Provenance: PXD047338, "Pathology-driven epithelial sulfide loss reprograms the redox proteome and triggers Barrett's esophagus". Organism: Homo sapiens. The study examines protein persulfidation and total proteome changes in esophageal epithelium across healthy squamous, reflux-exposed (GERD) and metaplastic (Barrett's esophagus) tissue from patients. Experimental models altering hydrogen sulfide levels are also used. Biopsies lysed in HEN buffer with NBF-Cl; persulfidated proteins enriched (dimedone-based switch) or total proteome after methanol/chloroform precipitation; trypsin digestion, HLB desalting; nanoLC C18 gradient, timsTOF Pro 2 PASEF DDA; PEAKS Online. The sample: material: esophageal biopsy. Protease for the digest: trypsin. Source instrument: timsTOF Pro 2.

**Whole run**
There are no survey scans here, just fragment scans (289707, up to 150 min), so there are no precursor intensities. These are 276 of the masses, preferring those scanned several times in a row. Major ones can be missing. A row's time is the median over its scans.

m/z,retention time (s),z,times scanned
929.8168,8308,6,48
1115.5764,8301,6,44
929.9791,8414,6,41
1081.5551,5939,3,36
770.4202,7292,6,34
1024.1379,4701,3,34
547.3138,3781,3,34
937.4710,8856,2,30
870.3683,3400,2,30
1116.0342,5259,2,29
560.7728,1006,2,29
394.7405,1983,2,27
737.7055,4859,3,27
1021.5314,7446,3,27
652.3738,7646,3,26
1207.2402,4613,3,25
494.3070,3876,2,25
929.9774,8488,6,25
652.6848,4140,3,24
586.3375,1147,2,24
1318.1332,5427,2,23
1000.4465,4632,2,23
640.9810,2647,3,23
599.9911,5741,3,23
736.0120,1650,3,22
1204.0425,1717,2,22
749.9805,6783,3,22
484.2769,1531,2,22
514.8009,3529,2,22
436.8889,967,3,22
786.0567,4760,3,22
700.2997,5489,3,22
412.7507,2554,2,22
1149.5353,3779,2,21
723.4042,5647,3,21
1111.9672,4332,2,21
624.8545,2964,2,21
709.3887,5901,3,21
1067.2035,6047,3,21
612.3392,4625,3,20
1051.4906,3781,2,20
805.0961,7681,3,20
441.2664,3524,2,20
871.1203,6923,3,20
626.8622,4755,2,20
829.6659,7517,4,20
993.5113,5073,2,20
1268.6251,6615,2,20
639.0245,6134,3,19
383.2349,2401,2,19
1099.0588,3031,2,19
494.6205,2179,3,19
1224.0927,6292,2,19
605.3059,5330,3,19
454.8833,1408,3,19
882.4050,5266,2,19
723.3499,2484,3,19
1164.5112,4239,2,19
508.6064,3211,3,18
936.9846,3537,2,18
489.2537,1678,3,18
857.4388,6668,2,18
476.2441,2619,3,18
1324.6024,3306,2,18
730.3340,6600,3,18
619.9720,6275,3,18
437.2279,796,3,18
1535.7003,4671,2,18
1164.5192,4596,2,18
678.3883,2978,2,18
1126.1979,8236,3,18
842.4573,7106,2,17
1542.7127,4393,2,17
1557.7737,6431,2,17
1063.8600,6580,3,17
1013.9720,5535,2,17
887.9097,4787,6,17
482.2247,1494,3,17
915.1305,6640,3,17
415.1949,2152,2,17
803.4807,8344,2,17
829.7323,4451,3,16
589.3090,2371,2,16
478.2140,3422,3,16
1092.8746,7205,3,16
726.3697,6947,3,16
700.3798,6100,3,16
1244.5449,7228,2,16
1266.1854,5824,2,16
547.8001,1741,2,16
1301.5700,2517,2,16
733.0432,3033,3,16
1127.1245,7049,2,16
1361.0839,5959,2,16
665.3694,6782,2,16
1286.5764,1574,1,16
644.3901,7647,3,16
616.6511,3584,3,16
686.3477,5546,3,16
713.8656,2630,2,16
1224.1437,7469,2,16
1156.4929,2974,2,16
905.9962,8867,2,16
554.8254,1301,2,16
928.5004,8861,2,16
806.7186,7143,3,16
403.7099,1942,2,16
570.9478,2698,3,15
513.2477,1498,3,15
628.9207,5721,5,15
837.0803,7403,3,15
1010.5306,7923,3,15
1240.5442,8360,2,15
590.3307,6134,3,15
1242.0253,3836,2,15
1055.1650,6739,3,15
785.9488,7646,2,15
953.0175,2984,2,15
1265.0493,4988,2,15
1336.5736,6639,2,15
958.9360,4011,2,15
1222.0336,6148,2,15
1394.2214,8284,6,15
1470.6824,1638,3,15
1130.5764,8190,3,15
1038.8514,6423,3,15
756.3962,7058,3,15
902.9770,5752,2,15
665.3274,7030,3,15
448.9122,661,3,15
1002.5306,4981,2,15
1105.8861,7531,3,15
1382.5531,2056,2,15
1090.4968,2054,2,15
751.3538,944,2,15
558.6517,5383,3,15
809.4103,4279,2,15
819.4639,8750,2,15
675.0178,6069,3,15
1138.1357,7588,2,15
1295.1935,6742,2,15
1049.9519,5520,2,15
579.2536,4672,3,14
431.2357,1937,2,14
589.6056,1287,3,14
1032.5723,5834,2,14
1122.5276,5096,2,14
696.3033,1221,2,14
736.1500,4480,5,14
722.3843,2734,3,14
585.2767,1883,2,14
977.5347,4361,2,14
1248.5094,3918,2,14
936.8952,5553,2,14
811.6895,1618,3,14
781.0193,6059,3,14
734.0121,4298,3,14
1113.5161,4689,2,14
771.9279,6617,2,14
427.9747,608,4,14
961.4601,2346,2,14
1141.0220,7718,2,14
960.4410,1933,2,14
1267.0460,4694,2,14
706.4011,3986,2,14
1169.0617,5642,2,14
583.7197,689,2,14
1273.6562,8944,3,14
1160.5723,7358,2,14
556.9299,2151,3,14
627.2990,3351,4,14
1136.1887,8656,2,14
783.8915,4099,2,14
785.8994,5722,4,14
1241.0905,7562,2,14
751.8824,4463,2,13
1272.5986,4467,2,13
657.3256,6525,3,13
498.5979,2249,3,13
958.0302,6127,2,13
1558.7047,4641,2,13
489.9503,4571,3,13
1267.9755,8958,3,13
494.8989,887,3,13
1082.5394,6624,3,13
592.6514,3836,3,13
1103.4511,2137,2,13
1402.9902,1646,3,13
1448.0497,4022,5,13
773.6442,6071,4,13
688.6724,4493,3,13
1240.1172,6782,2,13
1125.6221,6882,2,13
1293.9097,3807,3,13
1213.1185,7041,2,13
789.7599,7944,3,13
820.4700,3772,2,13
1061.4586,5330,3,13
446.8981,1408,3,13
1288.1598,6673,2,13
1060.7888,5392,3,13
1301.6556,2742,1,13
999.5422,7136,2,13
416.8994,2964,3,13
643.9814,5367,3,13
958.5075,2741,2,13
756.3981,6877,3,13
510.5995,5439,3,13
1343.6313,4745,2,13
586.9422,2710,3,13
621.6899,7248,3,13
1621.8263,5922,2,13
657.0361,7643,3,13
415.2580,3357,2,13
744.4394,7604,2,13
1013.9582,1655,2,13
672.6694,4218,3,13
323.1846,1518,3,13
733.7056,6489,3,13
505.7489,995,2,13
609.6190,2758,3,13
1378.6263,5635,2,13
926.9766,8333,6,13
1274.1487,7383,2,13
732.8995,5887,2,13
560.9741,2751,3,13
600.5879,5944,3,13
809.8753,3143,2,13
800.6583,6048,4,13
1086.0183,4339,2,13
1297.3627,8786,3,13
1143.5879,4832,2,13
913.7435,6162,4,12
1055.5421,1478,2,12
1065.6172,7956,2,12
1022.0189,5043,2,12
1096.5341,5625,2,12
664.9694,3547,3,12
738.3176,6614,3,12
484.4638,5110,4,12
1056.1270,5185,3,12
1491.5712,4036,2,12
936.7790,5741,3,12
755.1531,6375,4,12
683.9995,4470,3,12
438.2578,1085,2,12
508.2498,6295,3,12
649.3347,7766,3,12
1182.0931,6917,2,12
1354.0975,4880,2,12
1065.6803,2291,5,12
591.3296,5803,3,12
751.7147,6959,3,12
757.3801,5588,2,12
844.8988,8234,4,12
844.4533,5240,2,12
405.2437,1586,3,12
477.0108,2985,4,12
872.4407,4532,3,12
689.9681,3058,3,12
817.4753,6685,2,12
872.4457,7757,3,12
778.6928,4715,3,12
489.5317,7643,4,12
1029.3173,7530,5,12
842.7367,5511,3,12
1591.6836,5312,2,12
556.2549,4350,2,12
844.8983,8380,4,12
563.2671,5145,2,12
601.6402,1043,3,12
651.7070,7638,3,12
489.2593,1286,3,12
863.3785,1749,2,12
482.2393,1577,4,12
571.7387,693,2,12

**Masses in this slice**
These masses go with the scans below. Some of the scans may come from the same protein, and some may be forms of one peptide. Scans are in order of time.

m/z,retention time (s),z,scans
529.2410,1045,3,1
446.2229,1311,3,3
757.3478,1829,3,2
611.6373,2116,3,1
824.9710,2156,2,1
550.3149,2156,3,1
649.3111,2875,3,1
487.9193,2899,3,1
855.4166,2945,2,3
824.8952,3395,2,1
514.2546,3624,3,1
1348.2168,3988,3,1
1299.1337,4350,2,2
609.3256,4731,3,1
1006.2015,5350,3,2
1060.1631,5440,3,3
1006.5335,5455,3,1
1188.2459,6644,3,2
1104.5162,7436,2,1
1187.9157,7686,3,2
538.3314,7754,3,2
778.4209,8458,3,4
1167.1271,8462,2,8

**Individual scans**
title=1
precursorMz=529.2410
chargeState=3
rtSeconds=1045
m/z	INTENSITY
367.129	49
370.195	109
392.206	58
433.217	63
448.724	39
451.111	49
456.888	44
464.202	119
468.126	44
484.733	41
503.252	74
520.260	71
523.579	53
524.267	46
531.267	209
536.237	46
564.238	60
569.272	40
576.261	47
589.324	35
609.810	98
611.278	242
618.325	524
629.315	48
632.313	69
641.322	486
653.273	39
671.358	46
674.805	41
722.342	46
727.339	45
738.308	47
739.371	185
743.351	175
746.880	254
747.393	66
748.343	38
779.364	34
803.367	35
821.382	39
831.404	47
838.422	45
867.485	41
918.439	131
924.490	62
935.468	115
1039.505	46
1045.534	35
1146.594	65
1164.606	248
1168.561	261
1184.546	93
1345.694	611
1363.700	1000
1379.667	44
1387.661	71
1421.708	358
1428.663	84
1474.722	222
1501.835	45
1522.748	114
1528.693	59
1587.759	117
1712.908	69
Possible sequences: no peptide assigned

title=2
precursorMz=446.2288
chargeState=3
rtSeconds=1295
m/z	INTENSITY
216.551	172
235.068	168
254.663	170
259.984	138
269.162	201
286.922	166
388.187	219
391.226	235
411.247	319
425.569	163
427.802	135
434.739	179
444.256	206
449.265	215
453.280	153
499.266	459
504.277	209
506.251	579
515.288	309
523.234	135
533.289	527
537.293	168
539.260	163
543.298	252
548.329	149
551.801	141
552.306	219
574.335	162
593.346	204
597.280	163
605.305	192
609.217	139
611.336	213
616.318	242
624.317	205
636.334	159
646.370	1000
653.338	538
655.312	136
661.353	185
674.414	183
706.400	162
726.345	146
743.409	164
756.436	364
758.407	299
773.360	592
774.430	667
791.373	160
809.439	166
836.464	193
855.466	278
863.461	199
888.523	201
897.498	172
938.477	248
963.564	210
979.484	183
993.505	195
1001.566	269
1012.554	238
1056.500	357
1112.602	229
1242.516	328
Possible sequences: {"SM[Oxidation]TNLQIKEEK": "99%"}
Protein: ATP-dependent RNA helicase DDX19A (DDX19A, Q9NUU7)
Identified fragments:
235.068  b2
444.256  y7++
515.288  y4-H2O
533.289  y4
543.298  y9-NH3++
551.801  y9++
616.318  y10-H2O++
646.370  y5
774.430  y6
1001.566  y8

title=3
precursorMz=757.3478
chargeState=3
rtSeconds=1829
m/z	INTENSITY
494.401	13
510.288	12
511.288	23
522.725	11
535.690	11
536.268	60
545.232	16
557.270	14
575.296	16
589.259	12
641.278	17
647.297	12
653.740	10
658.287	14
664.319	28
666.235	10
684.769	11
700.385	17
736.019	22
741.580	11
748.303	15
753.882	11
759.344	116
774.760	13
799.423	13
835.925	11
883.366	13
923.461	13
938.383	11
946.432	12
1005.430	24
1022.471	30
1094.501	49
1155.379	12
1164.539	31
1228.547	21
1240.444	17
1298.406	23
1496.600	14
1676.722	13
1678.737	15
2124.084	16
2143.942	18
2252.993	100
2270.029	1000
Possible sequences: {"KLGEMW[Dioxidation]NNTAADDKQPYEK": "20%", "KLGEM[Dioxidation]WNNTAADDKQPYEK": "15%"}
Protein: High mobility group protein B1 (HMGB1, P09429), if the peptide is right
Identified fragments (top candidate):
536.268  y4
545.232  b9-NH3++
589.259  b10++
647.297  y5-NH3
664.319  y5
759.344  b6-H2O
1005.430  b8
1022.471  y8
1164.539  y10

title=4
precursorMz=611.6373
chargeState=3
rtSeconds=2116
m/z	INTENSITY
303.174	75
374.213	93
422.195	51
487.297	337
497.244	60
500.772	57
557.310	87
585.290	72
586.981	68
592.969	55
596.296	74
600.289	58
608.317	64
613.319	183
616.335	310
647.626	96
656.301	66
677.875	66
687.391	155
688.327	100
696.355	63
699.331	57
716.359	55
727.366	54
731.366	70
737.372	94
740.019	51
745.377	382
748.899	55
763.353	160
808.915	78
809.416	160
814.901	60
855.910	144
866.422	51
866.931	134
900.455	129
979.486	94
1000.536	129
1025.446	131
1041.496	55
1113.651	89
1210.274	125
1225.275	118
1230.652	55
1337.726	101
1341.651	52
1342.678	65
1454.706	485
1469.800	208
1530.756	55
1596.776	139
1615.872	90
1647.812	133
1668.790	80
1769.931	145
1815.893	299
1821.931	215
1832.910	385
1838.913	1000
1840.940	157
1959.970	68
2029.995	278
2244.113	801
Possible sequences: {"TDM[Oxidation]DQIITSKEHLASK": "90%"}
Protein: Protein Niban 2 (NIBAN2, Q96TA1)
Identified fragments:
500.772  y9++
557.310  y10++
677.875  y12++
699.331  b12-H2O++
808.915  y14++
866.422  y15++
1000.536  y9
1337.726  y12-NH3
1469.800  y13
1668.790  b15-H2O

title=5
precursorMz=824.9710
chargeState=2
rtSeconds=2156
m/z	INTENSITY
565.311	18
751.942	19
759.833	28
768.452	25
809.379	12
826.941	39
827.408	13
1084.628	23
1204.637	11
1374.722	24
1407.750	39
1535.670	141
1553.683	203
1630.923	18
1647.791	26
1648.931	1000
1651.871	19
Possible sequences: {"IKGEHPGLSIGDVAKK": "90%"}
Protein: High mobility group protein B1 (HMGB1, P09429) (or a close relative)
Identified fragments:
565.311  b5
1084.628  y11
1204.637  b12
1374.722  b14
1407.750  y14
1648.931  prec

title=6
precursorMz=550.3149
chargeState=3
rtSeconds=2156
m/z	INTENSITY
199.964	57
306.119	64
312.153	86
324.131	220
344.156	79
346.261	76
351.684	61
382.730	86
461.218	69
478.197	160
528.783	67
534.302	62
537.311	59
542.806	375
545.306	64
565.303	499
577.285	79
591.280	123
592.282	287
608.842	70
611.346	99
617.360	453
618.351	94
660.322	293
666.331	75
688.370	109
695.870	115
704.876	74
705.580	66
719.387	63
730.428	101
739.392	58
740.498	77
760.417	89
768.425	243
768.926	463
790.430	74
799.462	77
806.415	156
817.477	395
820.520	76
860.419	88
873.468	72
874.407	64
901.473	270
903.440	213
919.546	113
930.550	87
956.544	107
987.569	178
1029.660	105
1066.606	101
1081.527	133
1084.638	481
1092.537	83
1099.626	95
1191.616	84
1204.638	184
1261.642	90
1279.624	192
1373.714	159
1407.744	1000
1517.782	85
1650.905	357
The same neutral mass as scan 5, at another charge and at about the same time. The peaks in common include scan 5's b5, b12, y11 and y14.
Possible sequences: {"IKGEHPGLSIGDVAKK": "99%"}
Protein: High mobility group protein B1 (HMGB1, P09429) (or a close relative)
Identified fragments:
306.119  internal GEH-H2O
324.131  internal GEH
351.684  b7-NH3++
534.302  y11-NH3++
537.311  a5
545.306  b11++
565.303  b5
611.346  y12++
617.360  y6
695.870  y14-NH3++
719.387  b7
730.428  y7
768.425  y15++
799.462  y8-H2O
817.477  y8
901.473  b9-H2O
930.550  y9
987.569  y10
1066.606  y11-H2O
1084.638  y11
1204.638  b12
1407.744  y14

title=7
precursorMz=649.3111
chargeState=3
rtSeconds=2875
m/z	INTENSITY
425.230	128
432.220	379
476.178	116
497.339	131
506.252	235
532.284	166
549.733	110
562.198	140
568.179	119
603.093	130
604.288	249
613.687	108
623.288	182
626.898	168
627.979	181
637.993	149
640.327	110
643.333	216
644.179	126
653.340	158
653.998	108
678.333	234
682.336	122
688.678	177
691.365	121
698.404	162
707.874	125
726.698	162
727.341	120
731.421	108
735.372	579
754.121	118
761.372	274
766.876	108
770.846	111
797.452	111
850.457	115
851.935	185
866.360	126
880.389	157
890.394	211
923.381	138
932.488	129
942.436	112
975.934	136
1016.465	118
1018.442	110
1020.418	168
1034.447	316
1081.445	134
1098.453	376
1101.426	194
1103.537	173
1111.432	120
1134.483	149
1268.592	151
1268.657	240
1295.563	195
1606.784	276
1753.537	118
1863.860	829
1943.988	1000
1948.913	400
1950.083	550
Possible sequences: {"EGHQVALLSGEM[Oxidation]M[Oxidation]VEQR": "90%"}
Protein: ATP-dependent RNA helicase DDX19A (DDX19A, Q9NUU7) (or a close relative)
Identified fragments:
432.220  y3
549.733  y9++
604.288  b6-H2O
627.979  prec-CH4SO+++
678.333  y5
735.372  b7
1081.445  y9-NH3
1098.453  y9
1103.537  b11-H2O
1268.592  b12

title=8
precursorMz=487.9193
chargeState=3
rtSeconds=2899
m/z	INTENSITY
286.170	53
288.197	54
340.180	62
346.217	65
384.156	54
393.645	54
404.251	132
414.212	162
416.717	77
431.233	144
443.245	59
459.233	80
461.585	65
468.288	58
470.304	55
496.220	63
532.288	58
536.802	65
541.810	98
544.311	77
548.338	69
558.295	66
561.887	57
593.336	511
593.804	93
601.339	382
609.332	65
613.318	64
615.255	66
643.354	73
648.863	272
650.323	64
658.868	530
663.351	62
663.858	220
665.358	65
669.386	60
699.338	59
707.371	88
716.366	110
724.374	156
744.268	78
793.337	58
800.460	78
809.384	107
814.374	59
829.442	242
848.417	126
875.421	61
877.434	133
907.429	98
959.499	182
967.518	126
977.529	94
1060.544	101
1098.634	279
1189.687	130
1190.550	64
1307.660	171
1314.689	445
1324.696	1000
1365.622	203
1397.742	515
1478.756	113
Possible sequences: {"M[Oxidation]ESLRLDGLQQR": "99%"}
Protein: Protein Niban 2 (NIBAN2, Q96TA1)
Identified fragments:
414.212  y3-NH3
431.233  y3
470.304  internal SLRL
544.311  y4
593.336  y10++
601.339  y5
699.338  y6-NH3
716.366  y6
829.442  y7
967.518  b9-CH4SO
1098.634  y9
1314.689  y11

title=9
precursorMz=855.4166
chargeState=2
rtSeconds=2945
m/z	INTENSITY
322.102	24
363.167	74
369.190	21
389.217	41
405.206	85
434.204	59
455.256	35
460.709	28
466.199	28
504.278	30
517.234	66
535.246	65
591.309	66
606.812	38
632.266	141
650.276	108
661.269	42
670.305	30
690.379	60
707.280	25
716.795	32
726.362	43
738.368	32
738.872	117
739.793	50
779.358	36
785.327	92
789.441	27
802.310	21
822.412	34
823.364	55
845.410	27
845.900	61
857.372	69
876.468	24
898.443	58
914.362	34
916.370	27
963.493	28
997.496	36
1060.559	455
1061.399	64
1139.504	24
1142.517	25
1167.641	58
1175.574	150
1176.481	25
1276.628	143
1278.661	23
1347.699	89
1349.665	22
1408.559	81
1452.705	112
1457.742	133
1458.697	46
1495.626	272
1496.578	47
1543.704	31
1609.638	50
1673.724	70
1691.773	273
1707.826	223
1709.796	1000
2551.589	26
Possible sequences: {"AYQATDPSSVVSVGGGSK": "99%"}
Protein: Isoform 2 of V-set and immunoglobulin domain-containing protein 10-like (VSIG10L, Q86VR7-2)
Identified fragments:
363.167  b3
405.206  y5
434.204  b4
504.278  y6
517.234  b5-H2O
535.246  b5
591.309  y7
632.266  b6-H2O
650.276  b6
690.379  y8
738.368  y16++
789.441  y9
876.468  y10
963.493  y11
1060.559  y12
1175.574  y13
1276.628  y14
1347.699  y15
1457.742  y16-H2O
1458.697  b16-H2O
Apparently also in the isolation window: TLSSM[Oxidation]IM[Oxidation]EDTSGDYK, charge 2, m/z 855.36; its peaks: y6 670.305, y7 785.327, y9 1061.399, y12 1408.559

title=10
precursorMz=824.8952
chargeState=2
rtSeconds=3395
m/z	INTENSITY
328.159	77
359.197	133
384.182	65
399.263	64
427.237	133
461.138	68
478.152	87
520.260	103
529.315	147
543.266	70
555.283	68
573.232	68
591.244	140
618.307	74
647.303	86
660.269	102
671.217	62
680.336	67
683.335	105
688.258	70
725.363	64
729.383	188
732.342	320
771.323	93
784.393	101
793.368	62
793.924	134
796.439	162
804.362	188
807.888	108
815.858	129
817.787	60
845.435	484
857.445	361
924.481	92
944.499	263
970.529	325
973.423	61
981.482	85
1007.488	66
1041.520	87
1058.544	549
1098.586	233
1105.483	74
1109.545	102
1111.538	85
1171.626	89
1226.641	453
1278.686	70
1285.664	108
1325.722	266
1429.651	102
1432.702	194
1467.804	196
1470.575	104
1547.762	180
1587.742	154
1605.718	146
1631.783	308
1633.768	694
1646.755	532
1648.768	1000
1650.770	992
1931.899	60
Possible sequences: {"TDM[Oxidation]NLNVINEGGIDK": "99%"}
Protein: Protein Niban 2 (NIBAN2, Q96TA1)
Identified fragments:
461.138  b4-NH3
478.152  b4
573.232  b5-H2O
591.244  b5
618.307  y6
688.258  b6-NH3
732.342  y7
804.362  b7
845.435  y8
944.499  y9
1041.520  y10-NH3
1058.544  y10
1171.626  y11
1285.664  y12
1432.702  y13
1547.762  y14
1648.768  prec

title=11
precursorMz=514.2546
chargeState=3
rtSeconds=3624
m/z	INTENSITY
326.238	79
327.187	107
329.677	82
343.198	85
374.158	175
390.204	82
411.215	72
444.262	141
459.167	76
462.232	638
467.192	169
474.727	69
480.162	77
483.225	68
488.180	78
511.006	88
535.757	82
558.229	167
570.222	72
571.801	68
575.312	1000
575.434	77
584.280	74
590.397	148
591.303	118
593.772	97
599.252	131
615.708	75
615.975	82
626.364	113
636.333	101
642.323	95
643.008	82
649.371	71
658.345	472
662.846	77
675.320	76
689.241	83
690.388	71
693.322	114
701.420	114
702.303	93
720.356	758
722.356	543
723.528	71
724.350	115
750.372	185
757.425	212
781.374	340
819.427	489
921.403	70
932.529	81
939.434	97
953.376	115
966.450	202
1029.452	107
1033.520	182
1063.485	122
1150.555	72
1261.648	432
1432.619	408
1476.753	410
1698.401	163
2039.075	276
Possible sequences: {"TDKVFEVM[Oxidation]LATDR": "99%"}
Protein: Protein-L-isoaspartate(D-aspartate) O-methyltransferase (PCMT1, P22061)
Identified fragments:
343.198  internal DKV
411.215  y7++
462.232  y4
474.727  b8-H2O++
575.312  y5
591.303  b5
662.846  y11++
675.320  b12-NH3++
720.356  b6
722.356  y6
757.425  y7-CH4SO
819.427  b7
966.450  b8

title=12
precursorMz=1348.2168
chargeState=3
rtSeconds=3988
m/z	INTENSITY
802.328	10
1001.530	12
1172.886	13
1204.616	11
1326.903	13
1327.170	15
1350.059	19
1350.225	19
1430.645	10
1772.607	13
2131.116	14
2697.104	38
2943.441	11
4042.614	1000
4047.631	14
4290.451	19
Possible sequences: no peptide assigned

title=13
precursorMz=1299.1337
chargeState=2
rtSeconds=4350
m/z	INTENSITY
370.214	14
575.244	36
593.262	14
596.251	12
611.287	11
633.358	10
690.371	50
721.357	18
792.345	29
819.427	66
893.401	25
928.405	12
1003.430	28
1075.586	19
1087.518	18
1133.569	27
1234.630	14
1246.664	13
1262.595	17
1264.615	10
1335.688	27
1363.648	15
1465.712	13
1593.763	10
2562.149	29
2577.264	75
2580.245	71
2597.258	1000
Possible sequences: {"N[Deamidated]GFSSVQATQLQTTQSVEGATGSAVK": "80%"}
Protein: Ubiquitin-associated protein 2-like (UBAP2L, Q14157), if the peptide is right
Identified fragments:
575.244  b6-H2O
593.262  b6
633.358  y7
690.371  y8
792.345  b8
819.427  y9
893.401  b9
1003.430  b10-H2O
1133.569  y12
1234.630  y13
1262.595  b12
1335.688  y14
1363.648  b13
2597.258  prec

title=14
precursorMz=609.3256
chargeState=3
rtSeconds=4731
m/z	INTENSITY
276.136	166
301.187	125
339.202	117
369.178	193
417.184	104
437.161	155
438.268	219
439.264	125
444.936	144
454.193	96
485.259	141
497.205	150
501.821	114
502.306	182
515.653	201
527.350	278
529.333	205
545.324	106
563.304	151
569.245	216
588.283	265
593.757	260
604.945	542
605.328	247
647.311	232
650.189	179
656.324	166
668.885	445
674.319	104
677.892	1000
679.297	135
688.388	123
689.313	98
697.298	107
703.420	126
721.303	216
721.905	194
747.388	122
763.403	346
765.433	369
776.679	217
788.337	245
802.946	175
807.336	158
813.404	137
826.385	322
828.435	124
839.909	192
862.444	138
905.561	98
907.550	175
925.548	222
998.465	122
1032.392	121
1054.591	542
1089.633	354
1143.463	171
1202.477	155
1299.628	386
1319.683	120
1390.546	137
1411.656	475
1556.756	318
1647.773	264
Possible sequences: {"PEASSPPASPLQHLLPGK": "40%"}
Protein: Protein Niban 2 (NIBAN2, Q96TA1), if the peptide is right
Identified fragments:
301.187  y3
339.202  internal PLQ
369.178  internal SSPP
454.193  b5-H2O
527.350  y5
545.324  y10++
668.885  y13-H2O++
677.892  y13++
763.403  b15++
905.561  y8
1089.633  y10
1299.628  b13

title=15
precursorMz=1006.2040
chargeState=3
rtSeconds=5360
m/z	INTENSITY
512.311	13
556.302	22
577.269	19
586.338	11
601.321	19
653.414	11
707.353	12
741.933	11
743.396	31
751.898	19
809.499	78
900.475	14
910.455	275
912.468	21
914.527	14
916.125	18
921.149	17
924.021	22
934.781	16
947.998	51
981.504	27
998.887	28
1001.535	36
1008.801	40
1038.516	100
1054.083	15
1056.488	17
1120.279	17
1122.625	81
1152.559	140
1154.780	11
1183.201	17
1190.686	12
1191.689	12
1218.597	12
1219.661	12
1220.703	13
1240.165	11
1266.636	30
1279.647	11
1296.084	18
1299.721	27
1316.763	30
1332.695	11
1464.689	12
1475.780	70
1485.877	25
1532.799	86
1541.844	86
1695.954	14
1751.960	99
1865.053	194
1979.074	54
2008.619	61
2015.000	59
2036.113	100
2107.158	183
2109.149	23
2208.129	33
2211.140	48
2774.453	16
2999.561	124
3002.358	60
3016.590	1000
Possible sequences: {"GLLAQGLRPESPPPAGPLLNGAPAGESPQPK": "90%"}
Protein: Protein Niban 2 (NIBAN2, Q96TA1)
Identified fragments:
556.302  y5
809.499  b8
910.455  y9
924.021  b19-H2O++
947.998  y20++
981.504  y10
1038.516  y11
1054.083  b22++
1122.625  b11
1152.559  y12
1219.661  b12
1299.721  b13-NH3
1475.780  y15
1532.799  y16
1541.844  b16
1751.960  b18
1865.053  b19
1979.074  b20
2036.113  b21
2107.158  b22
2208.129  y23
3016.590  prec

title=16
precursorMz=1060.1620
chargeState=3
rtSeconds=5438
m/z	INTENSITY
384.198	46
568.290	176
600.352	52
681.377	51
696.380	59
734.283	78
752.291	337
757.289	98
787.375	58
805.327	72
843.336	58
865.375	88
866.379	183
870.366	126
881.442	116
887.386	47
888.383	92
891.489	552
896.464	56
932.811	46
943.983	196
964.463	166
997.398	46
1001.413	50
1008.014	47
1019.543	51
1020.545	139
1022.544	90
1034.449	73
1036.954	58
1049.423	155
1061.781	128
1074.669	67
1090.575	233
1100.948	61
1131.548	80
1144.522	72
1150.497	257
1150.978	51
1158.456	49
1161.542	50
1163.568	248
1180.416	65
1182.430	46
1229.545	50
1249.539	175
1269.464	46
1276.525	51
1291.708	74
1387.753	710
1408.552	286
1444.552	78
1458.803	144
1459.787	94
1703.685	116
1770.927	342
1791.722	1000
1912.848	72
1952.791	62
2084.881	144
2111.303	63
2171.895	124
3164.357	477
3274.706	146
Possible sequences: {"TPSTM[Oxidation]ENDSSNLDPSQAPSLAQPLVFSNSK": "60%"}
Protein: Ubiquitin-associated protein 2-like (UBAP2L, Q14157), if the peptide is right
Identified fragments:
891.489  y8
1019.543  y9
1090.575  y10
1180.416  b11
1387.753  y13
1408.552  b13
1458.803  y14
1703.685  b16-NH3
1770.927  y17
1791.722  b17

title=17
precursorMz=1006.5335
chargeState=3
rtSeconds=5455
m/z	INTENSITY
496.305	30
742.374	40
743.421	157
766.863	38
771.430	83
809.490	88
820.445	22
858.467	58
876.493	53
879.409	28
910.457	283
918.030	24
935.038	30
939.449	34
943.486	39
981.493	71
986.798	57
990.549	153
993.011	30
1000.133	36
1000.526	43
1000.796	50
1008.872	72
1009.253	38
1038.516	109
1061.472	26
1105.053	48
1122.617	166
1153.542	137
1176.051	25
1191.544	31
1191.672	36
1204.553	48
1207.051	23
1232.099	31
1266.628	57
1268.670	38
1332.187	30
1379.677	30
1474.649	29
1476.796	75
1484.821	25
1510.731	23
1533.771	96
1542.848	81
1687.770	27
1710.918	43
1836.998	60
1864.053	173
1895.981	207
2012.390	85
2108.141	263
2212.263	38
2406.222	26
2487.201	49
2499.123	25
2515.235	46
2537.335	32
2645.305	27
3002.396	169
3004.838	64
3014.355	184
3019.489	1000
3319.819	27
Against scan 15, the neutral mass is about 0.99 Da heavier. The peaks in common include that scan's b8, b11, y9, y10 and y11. Moved by the same mass: scan 15's b22 to 2108.141, y12 to 1153.542, y16 to 1533.771.
Possible sequences: {"GLLAQGLRPESPPPAGPLLN[Deamidated]GAPAGESPQPK": "90%"}
Protein: Protein Niban 2 (NIBAN2, Q96TA1)
Identified fragments:
742.374  y7
771.430  b16++
809.490  b8
876.493  b18++
910.457  y9
981.493  y10
990.549  b20++
1000.526  prec-H2O+++
1038.516  y11
1105.053  y23++
1122.617  b11
1153.542  y12
1266.628  y13
1332.187  y27++
1484.821  b15
1533.771  y16
1895.981  y20
2108.141  b22

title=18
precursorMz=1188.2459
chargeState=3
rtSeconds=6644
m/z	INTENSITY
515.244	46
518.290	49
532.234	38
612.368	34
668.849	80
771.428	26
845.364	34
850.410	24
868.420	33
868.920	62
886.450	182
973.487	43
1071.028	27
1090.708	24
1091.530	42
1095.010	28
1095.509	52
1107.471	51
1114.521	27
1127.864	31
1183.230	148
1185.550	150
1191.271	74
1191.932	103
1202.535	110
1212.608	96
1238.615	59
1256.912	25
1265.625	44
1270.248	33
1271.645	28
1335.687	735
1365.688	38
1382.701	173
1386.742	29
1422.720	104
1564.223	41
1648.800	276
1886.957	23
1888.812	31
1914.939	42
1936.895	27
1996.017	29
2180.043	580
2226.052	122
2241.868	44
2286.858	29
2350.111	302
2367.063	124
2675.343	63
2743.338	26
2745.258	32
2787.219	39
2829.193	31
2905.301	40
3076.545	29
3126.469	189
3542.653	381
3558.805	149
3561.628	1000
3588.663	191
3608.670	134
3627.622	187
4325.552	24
Possible sequences: {"QVVSVVQDEEVGLPFEASPESPPPASPDGVTEIR picked at isotope +1": "85%"}
Protein: Protein Niban 2 (NIBAN2, Q96TA1)
Identified fragments:
518.290  y4
532.234  internal PFEAS
612.368  b6
868.420  y17++
868.920  y17++ isotope
886.450  y8
973.487  y9
1095.509  b10-H2O
1212.608  b11
1238.615  y12
1335.687  y13
1365.688  b13-NH3
1382.701  b13
1422.720  y14
1648.800  y16
2180.043  y21
2350.111  y23

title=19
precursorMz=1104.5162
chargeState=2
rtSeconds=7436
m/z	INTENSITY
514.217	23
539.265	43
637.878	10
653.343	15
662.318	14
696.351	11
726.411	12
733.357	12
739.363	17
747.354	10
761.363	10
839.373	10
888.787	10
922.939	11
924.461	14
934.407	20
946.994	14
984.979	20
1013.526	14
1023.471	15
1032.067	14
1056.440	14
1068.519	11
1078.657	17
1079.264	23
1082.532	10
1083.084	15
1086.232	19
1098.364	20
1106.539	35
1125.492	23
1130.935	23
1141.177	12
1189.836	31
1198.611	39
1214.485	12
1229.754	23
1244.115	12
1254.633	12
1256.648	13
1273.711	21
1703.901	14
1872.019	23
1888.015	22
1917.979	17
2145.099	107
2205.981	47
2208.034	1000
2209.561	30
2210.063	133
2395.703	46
Possible sequences: {"[Gln->pyro-Glu]-QWIQISDAVYHM[Oxidation]VYEQAK": "60%"}
Protein: Protein Niban 2 (NIBAN2, Q96TA1), if the peptide is right
Identified fragments:
539.265  b4
739.363  b6
2208.034  prec

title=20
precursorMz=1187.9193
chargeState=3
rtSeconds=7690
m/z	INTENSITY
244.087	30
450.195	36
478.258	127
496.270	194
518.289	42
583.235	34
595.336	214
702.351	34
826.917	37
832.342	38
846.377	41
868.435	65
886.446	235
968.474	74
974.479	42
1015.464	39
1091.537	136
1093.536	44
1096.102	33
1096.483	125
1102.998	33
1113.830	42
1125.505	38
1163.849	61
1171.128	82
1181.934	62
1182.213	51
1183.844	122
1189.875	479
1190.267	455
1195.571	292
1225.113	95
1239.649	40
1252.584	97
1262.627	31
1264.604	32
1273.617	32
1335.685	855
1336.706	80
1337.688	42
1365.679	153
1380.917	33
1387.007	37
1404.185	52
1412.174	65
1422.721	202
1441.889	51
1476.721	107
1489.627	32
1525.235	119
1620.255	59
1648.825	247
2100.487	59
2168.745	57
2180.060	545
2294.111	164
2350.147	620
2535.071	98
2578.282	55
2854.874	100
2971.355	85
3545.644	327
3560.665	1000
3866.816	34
Possible sequences: {"QVVSVVQDEEVGLPFEASPESPPPASPDGVTEIR": "90%"}
Protein: Protein Niban 2 (NIBAN2, Q96TA1)
Identified fragments:
496.270  b5-NH3
518.289  y4
595.336  b6-NH3
868.435  y17++
886.446  y8
968.474  y19++
1181.934  prec-H2O+++
1195.571  b11-NH3
1225.113  y24++
1252.584  b12-NH3
1335.685  y13
1365.679  b13-NH3
1422.721  y14
1525.235  y29++
1648.825  y16
2180.060  y21
2350.147  y23
2578.282  y25

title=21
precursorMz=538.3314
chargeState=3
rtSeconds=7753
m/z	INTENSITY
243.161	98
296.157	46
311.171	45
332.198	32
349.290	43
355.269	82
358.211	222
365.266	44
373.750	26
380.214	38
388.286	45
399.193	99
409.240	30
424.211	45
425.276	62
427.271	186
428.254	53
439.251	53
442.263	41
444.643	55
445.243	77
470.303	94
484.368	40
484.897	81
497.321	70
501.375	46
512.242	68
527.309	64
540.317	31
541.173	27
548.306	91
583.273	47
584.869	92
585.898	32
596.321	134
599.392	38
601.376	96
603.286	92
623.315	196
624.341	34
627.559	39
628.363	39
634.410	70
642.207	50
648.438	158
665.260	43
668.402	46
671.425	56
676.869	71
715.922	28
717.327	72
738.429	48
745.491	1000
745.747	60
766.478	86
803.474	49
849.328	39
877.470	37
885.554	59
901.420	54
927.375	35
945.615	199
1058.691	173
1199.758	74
Possible sequences: {"EALLQISIPFLLKK": "90%"}
Protein: Protein Niban 2 (NIBAN2, Q96TA1)
Identified fragments:
296.157  b3-H2O
355.269  internal LLK
358.211  internal IPF
388.286  y3
409.240  b4-H2O
442.263  internal LQIS
445.243  internal SIPF
501.375  y4
584.869  y10-H2O++
599.392  internal PFLLK
648.438  y5
668.402  b6
745.491  y6
945.615  y8
1058.691  y9

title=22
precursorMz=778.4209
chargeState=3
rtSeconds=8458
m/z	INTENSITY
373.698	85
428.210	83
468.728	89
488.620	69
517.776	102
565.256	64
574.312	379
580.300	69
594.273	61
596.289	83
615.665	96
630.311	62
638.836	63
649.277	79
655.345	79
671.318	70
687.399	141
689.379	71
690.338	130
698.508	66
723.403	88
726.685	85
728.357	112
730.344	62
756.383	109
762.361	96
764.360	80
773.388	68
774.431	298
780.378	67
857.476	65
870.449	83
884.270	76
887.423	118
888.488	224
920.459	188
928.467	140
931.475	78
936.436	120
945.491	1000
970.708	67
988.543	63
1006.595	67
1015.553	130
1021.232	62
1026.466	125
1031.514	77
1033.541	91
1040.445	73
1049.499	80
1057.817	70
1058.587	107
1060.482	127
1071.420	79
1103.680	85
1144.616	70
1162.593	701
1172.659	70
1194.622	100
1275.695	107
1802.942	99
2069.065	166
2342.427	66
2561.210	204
Possible sequences: {"ILTSVDQYLELIGNSLPGTTAK": "90%"}
Protein: Protein Niban 2 (NIBAN2, Q96TA1)
Identified fragments:
428.210  internal PGTTA
574.312  y6
687.399  y7
774.431  y8
870.449  y9-H2O
888.488  y9
920.459  b8
928.467  y10-NH3
945.491  y10
1015.553  b9-H2O
1033.541  b9
1058.587  y11
1162.593  b10
1275.695  b11
1802.942  y17-NH3

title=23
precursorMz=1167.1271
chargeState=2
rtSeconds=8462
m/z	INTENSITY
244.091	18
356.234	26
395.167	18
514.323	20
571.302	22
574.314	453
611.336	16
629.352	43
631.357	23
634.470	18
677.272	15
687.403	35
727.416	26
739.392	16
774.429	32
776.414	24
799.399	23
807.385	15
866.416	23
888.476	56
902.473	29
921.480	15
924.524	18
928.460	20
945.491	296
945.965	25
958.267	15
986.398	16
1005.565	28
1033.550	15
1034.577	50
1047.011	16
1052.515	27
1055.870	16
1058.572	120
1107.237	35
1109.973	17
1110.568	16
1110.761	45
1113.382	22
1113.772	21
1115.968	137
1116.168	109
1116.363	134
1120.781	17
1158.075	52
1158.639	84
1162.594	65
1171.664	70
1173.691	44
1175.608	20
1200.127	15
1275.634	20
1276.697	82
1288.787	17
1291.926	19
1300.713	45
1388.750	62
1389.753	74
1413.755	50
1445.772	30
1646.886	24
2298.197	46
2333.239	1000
The same neutral mass as scan 22, at another charge and at about the same time. Shared peaks include that scan's b9, b10, y6, y7, y8, y9, y10 and y11.
Possible sequences: {"ILTSVDQYLELIGNSLPGTTAK": "90%"}
Protein: Protein Niban 2 (NIBAN2, Q96TA1)
Identified fragments:
514.323  b5
574.314  y6
611.336  b6-H2O
629.352  b6
687.403  y7
739.392  b7-H2O
774.429  y8
888.476  y9
902.473  b8-H2O
928.460  y10-NH3
945.491  y10
1033.550  b9
1058.572  y11
1158.639  prec-NH3++
1162.594  b10
1171.664  y12
1300.713  y13
1388.750  b12
1389.753  b12 isotope
1445.772  b13
1646.886  b15
2333.239  prec

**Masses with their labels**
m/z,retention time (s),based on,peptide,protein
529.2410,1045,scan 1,unassigned,-
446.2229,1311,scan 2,SM[Oxidation]TNLQIKEEK,DDX19A
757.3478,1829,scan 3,KLGEMW[Dioxidation]NNTAADDKQPYEK (only a guess),"HMGB1, if the peptide is right"
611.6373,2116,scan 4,TDM[Oxidation]DQIITSKEHLASK,NIBAN2
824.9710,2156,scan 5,IKGEHPGLSIGDVAKK,HMGB1 (or a close relative)
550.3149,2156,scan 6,IKGEHPGLSIGDVAKK,HMGB1 (or a close relative)
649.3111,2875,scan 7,EGHQVALLSGEM[Oxidation]M[Oxidation]VEQR,DDX19A (or a close relative)
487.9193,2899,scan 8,M[Oxidation]ESLRLDGLQQR,NIBAN2
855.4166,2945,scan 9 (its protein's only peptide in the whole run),AYQATDPSSVVSVGGGSK,VSIG10L (rests on one peptide)
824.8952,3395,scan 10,TDM[Oxidation]NLNVINEGGIDK,NIBAN2
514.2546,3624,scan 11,TDKVFEVM[Oxidation]LATDR,PCMT1
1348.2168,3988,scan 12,unassigned,-
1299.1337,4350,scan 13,N[Deamidated]GFSSVQATQLQTTQSVEGATGSAVK (uncertain),"UBAP2L, if the peptide is right"
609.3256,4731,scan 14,PEASSPPASPLQHLLPGK (only a guess),"NIBAN2, if the peptide is right"
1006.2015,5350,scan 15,GLLAQGLRPESPPPAGPLLNGAPAGESPQPK,NIBAN2
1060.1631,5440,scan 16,TPSTM[Oxidation]ENDSSNLDPSQAPSLAQPLVFSNSK (uncertain),"UBAP2L, if the peptide is right"
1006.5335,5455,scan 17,GLLAQGLRPESPPPAGPLLN[Deamidated]GAPAGESPQPK,NIBAN2
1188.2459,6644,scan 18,QVVSVVQDEEVGLPFEASPESPPPASPDGVTEIR picked at isotope +1,NIBAN2
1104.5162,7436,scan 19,[Gln->pyro-Glu]-QWIQISDAVYHM[Oxidation]VYEQAK (uncertain),"NIBAN2, if the peptide is right"
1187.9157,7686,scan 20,QVVSVVQDEEVGLPFEASPESPPPASPDGVTEIR,NIBAN2
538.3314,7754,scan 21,EALLQISIPFLLKK,NIBAN2
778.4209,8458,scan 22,ILTSVDQYLELIGNSLPGTTAK,NIBAN2
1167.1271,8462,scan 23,ILTSVDQYLELIGNSLPGTTAK,NIBAN2

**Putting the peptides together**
- Scans 2 and 7: 2 peptides of ATP-dependent RNA helicase DDX19A (DDX19A, Q9NUU7). These scans cover residues 19-29 and 355-371 of its 478 residues. 1 of the peptides could also come from a close relative.
- Scans 4, 8, 10, 15, 17, 18, 20, 21, 22 and 23: 7 peptides of Protein Niban 2 (NIBAN2, Q96TA1). These scans cover residues 124-145, 307-322, 370-384, 409-420, 494-507 and 621-685 of its 746 residues. Scans 14 and 19 may belong here too.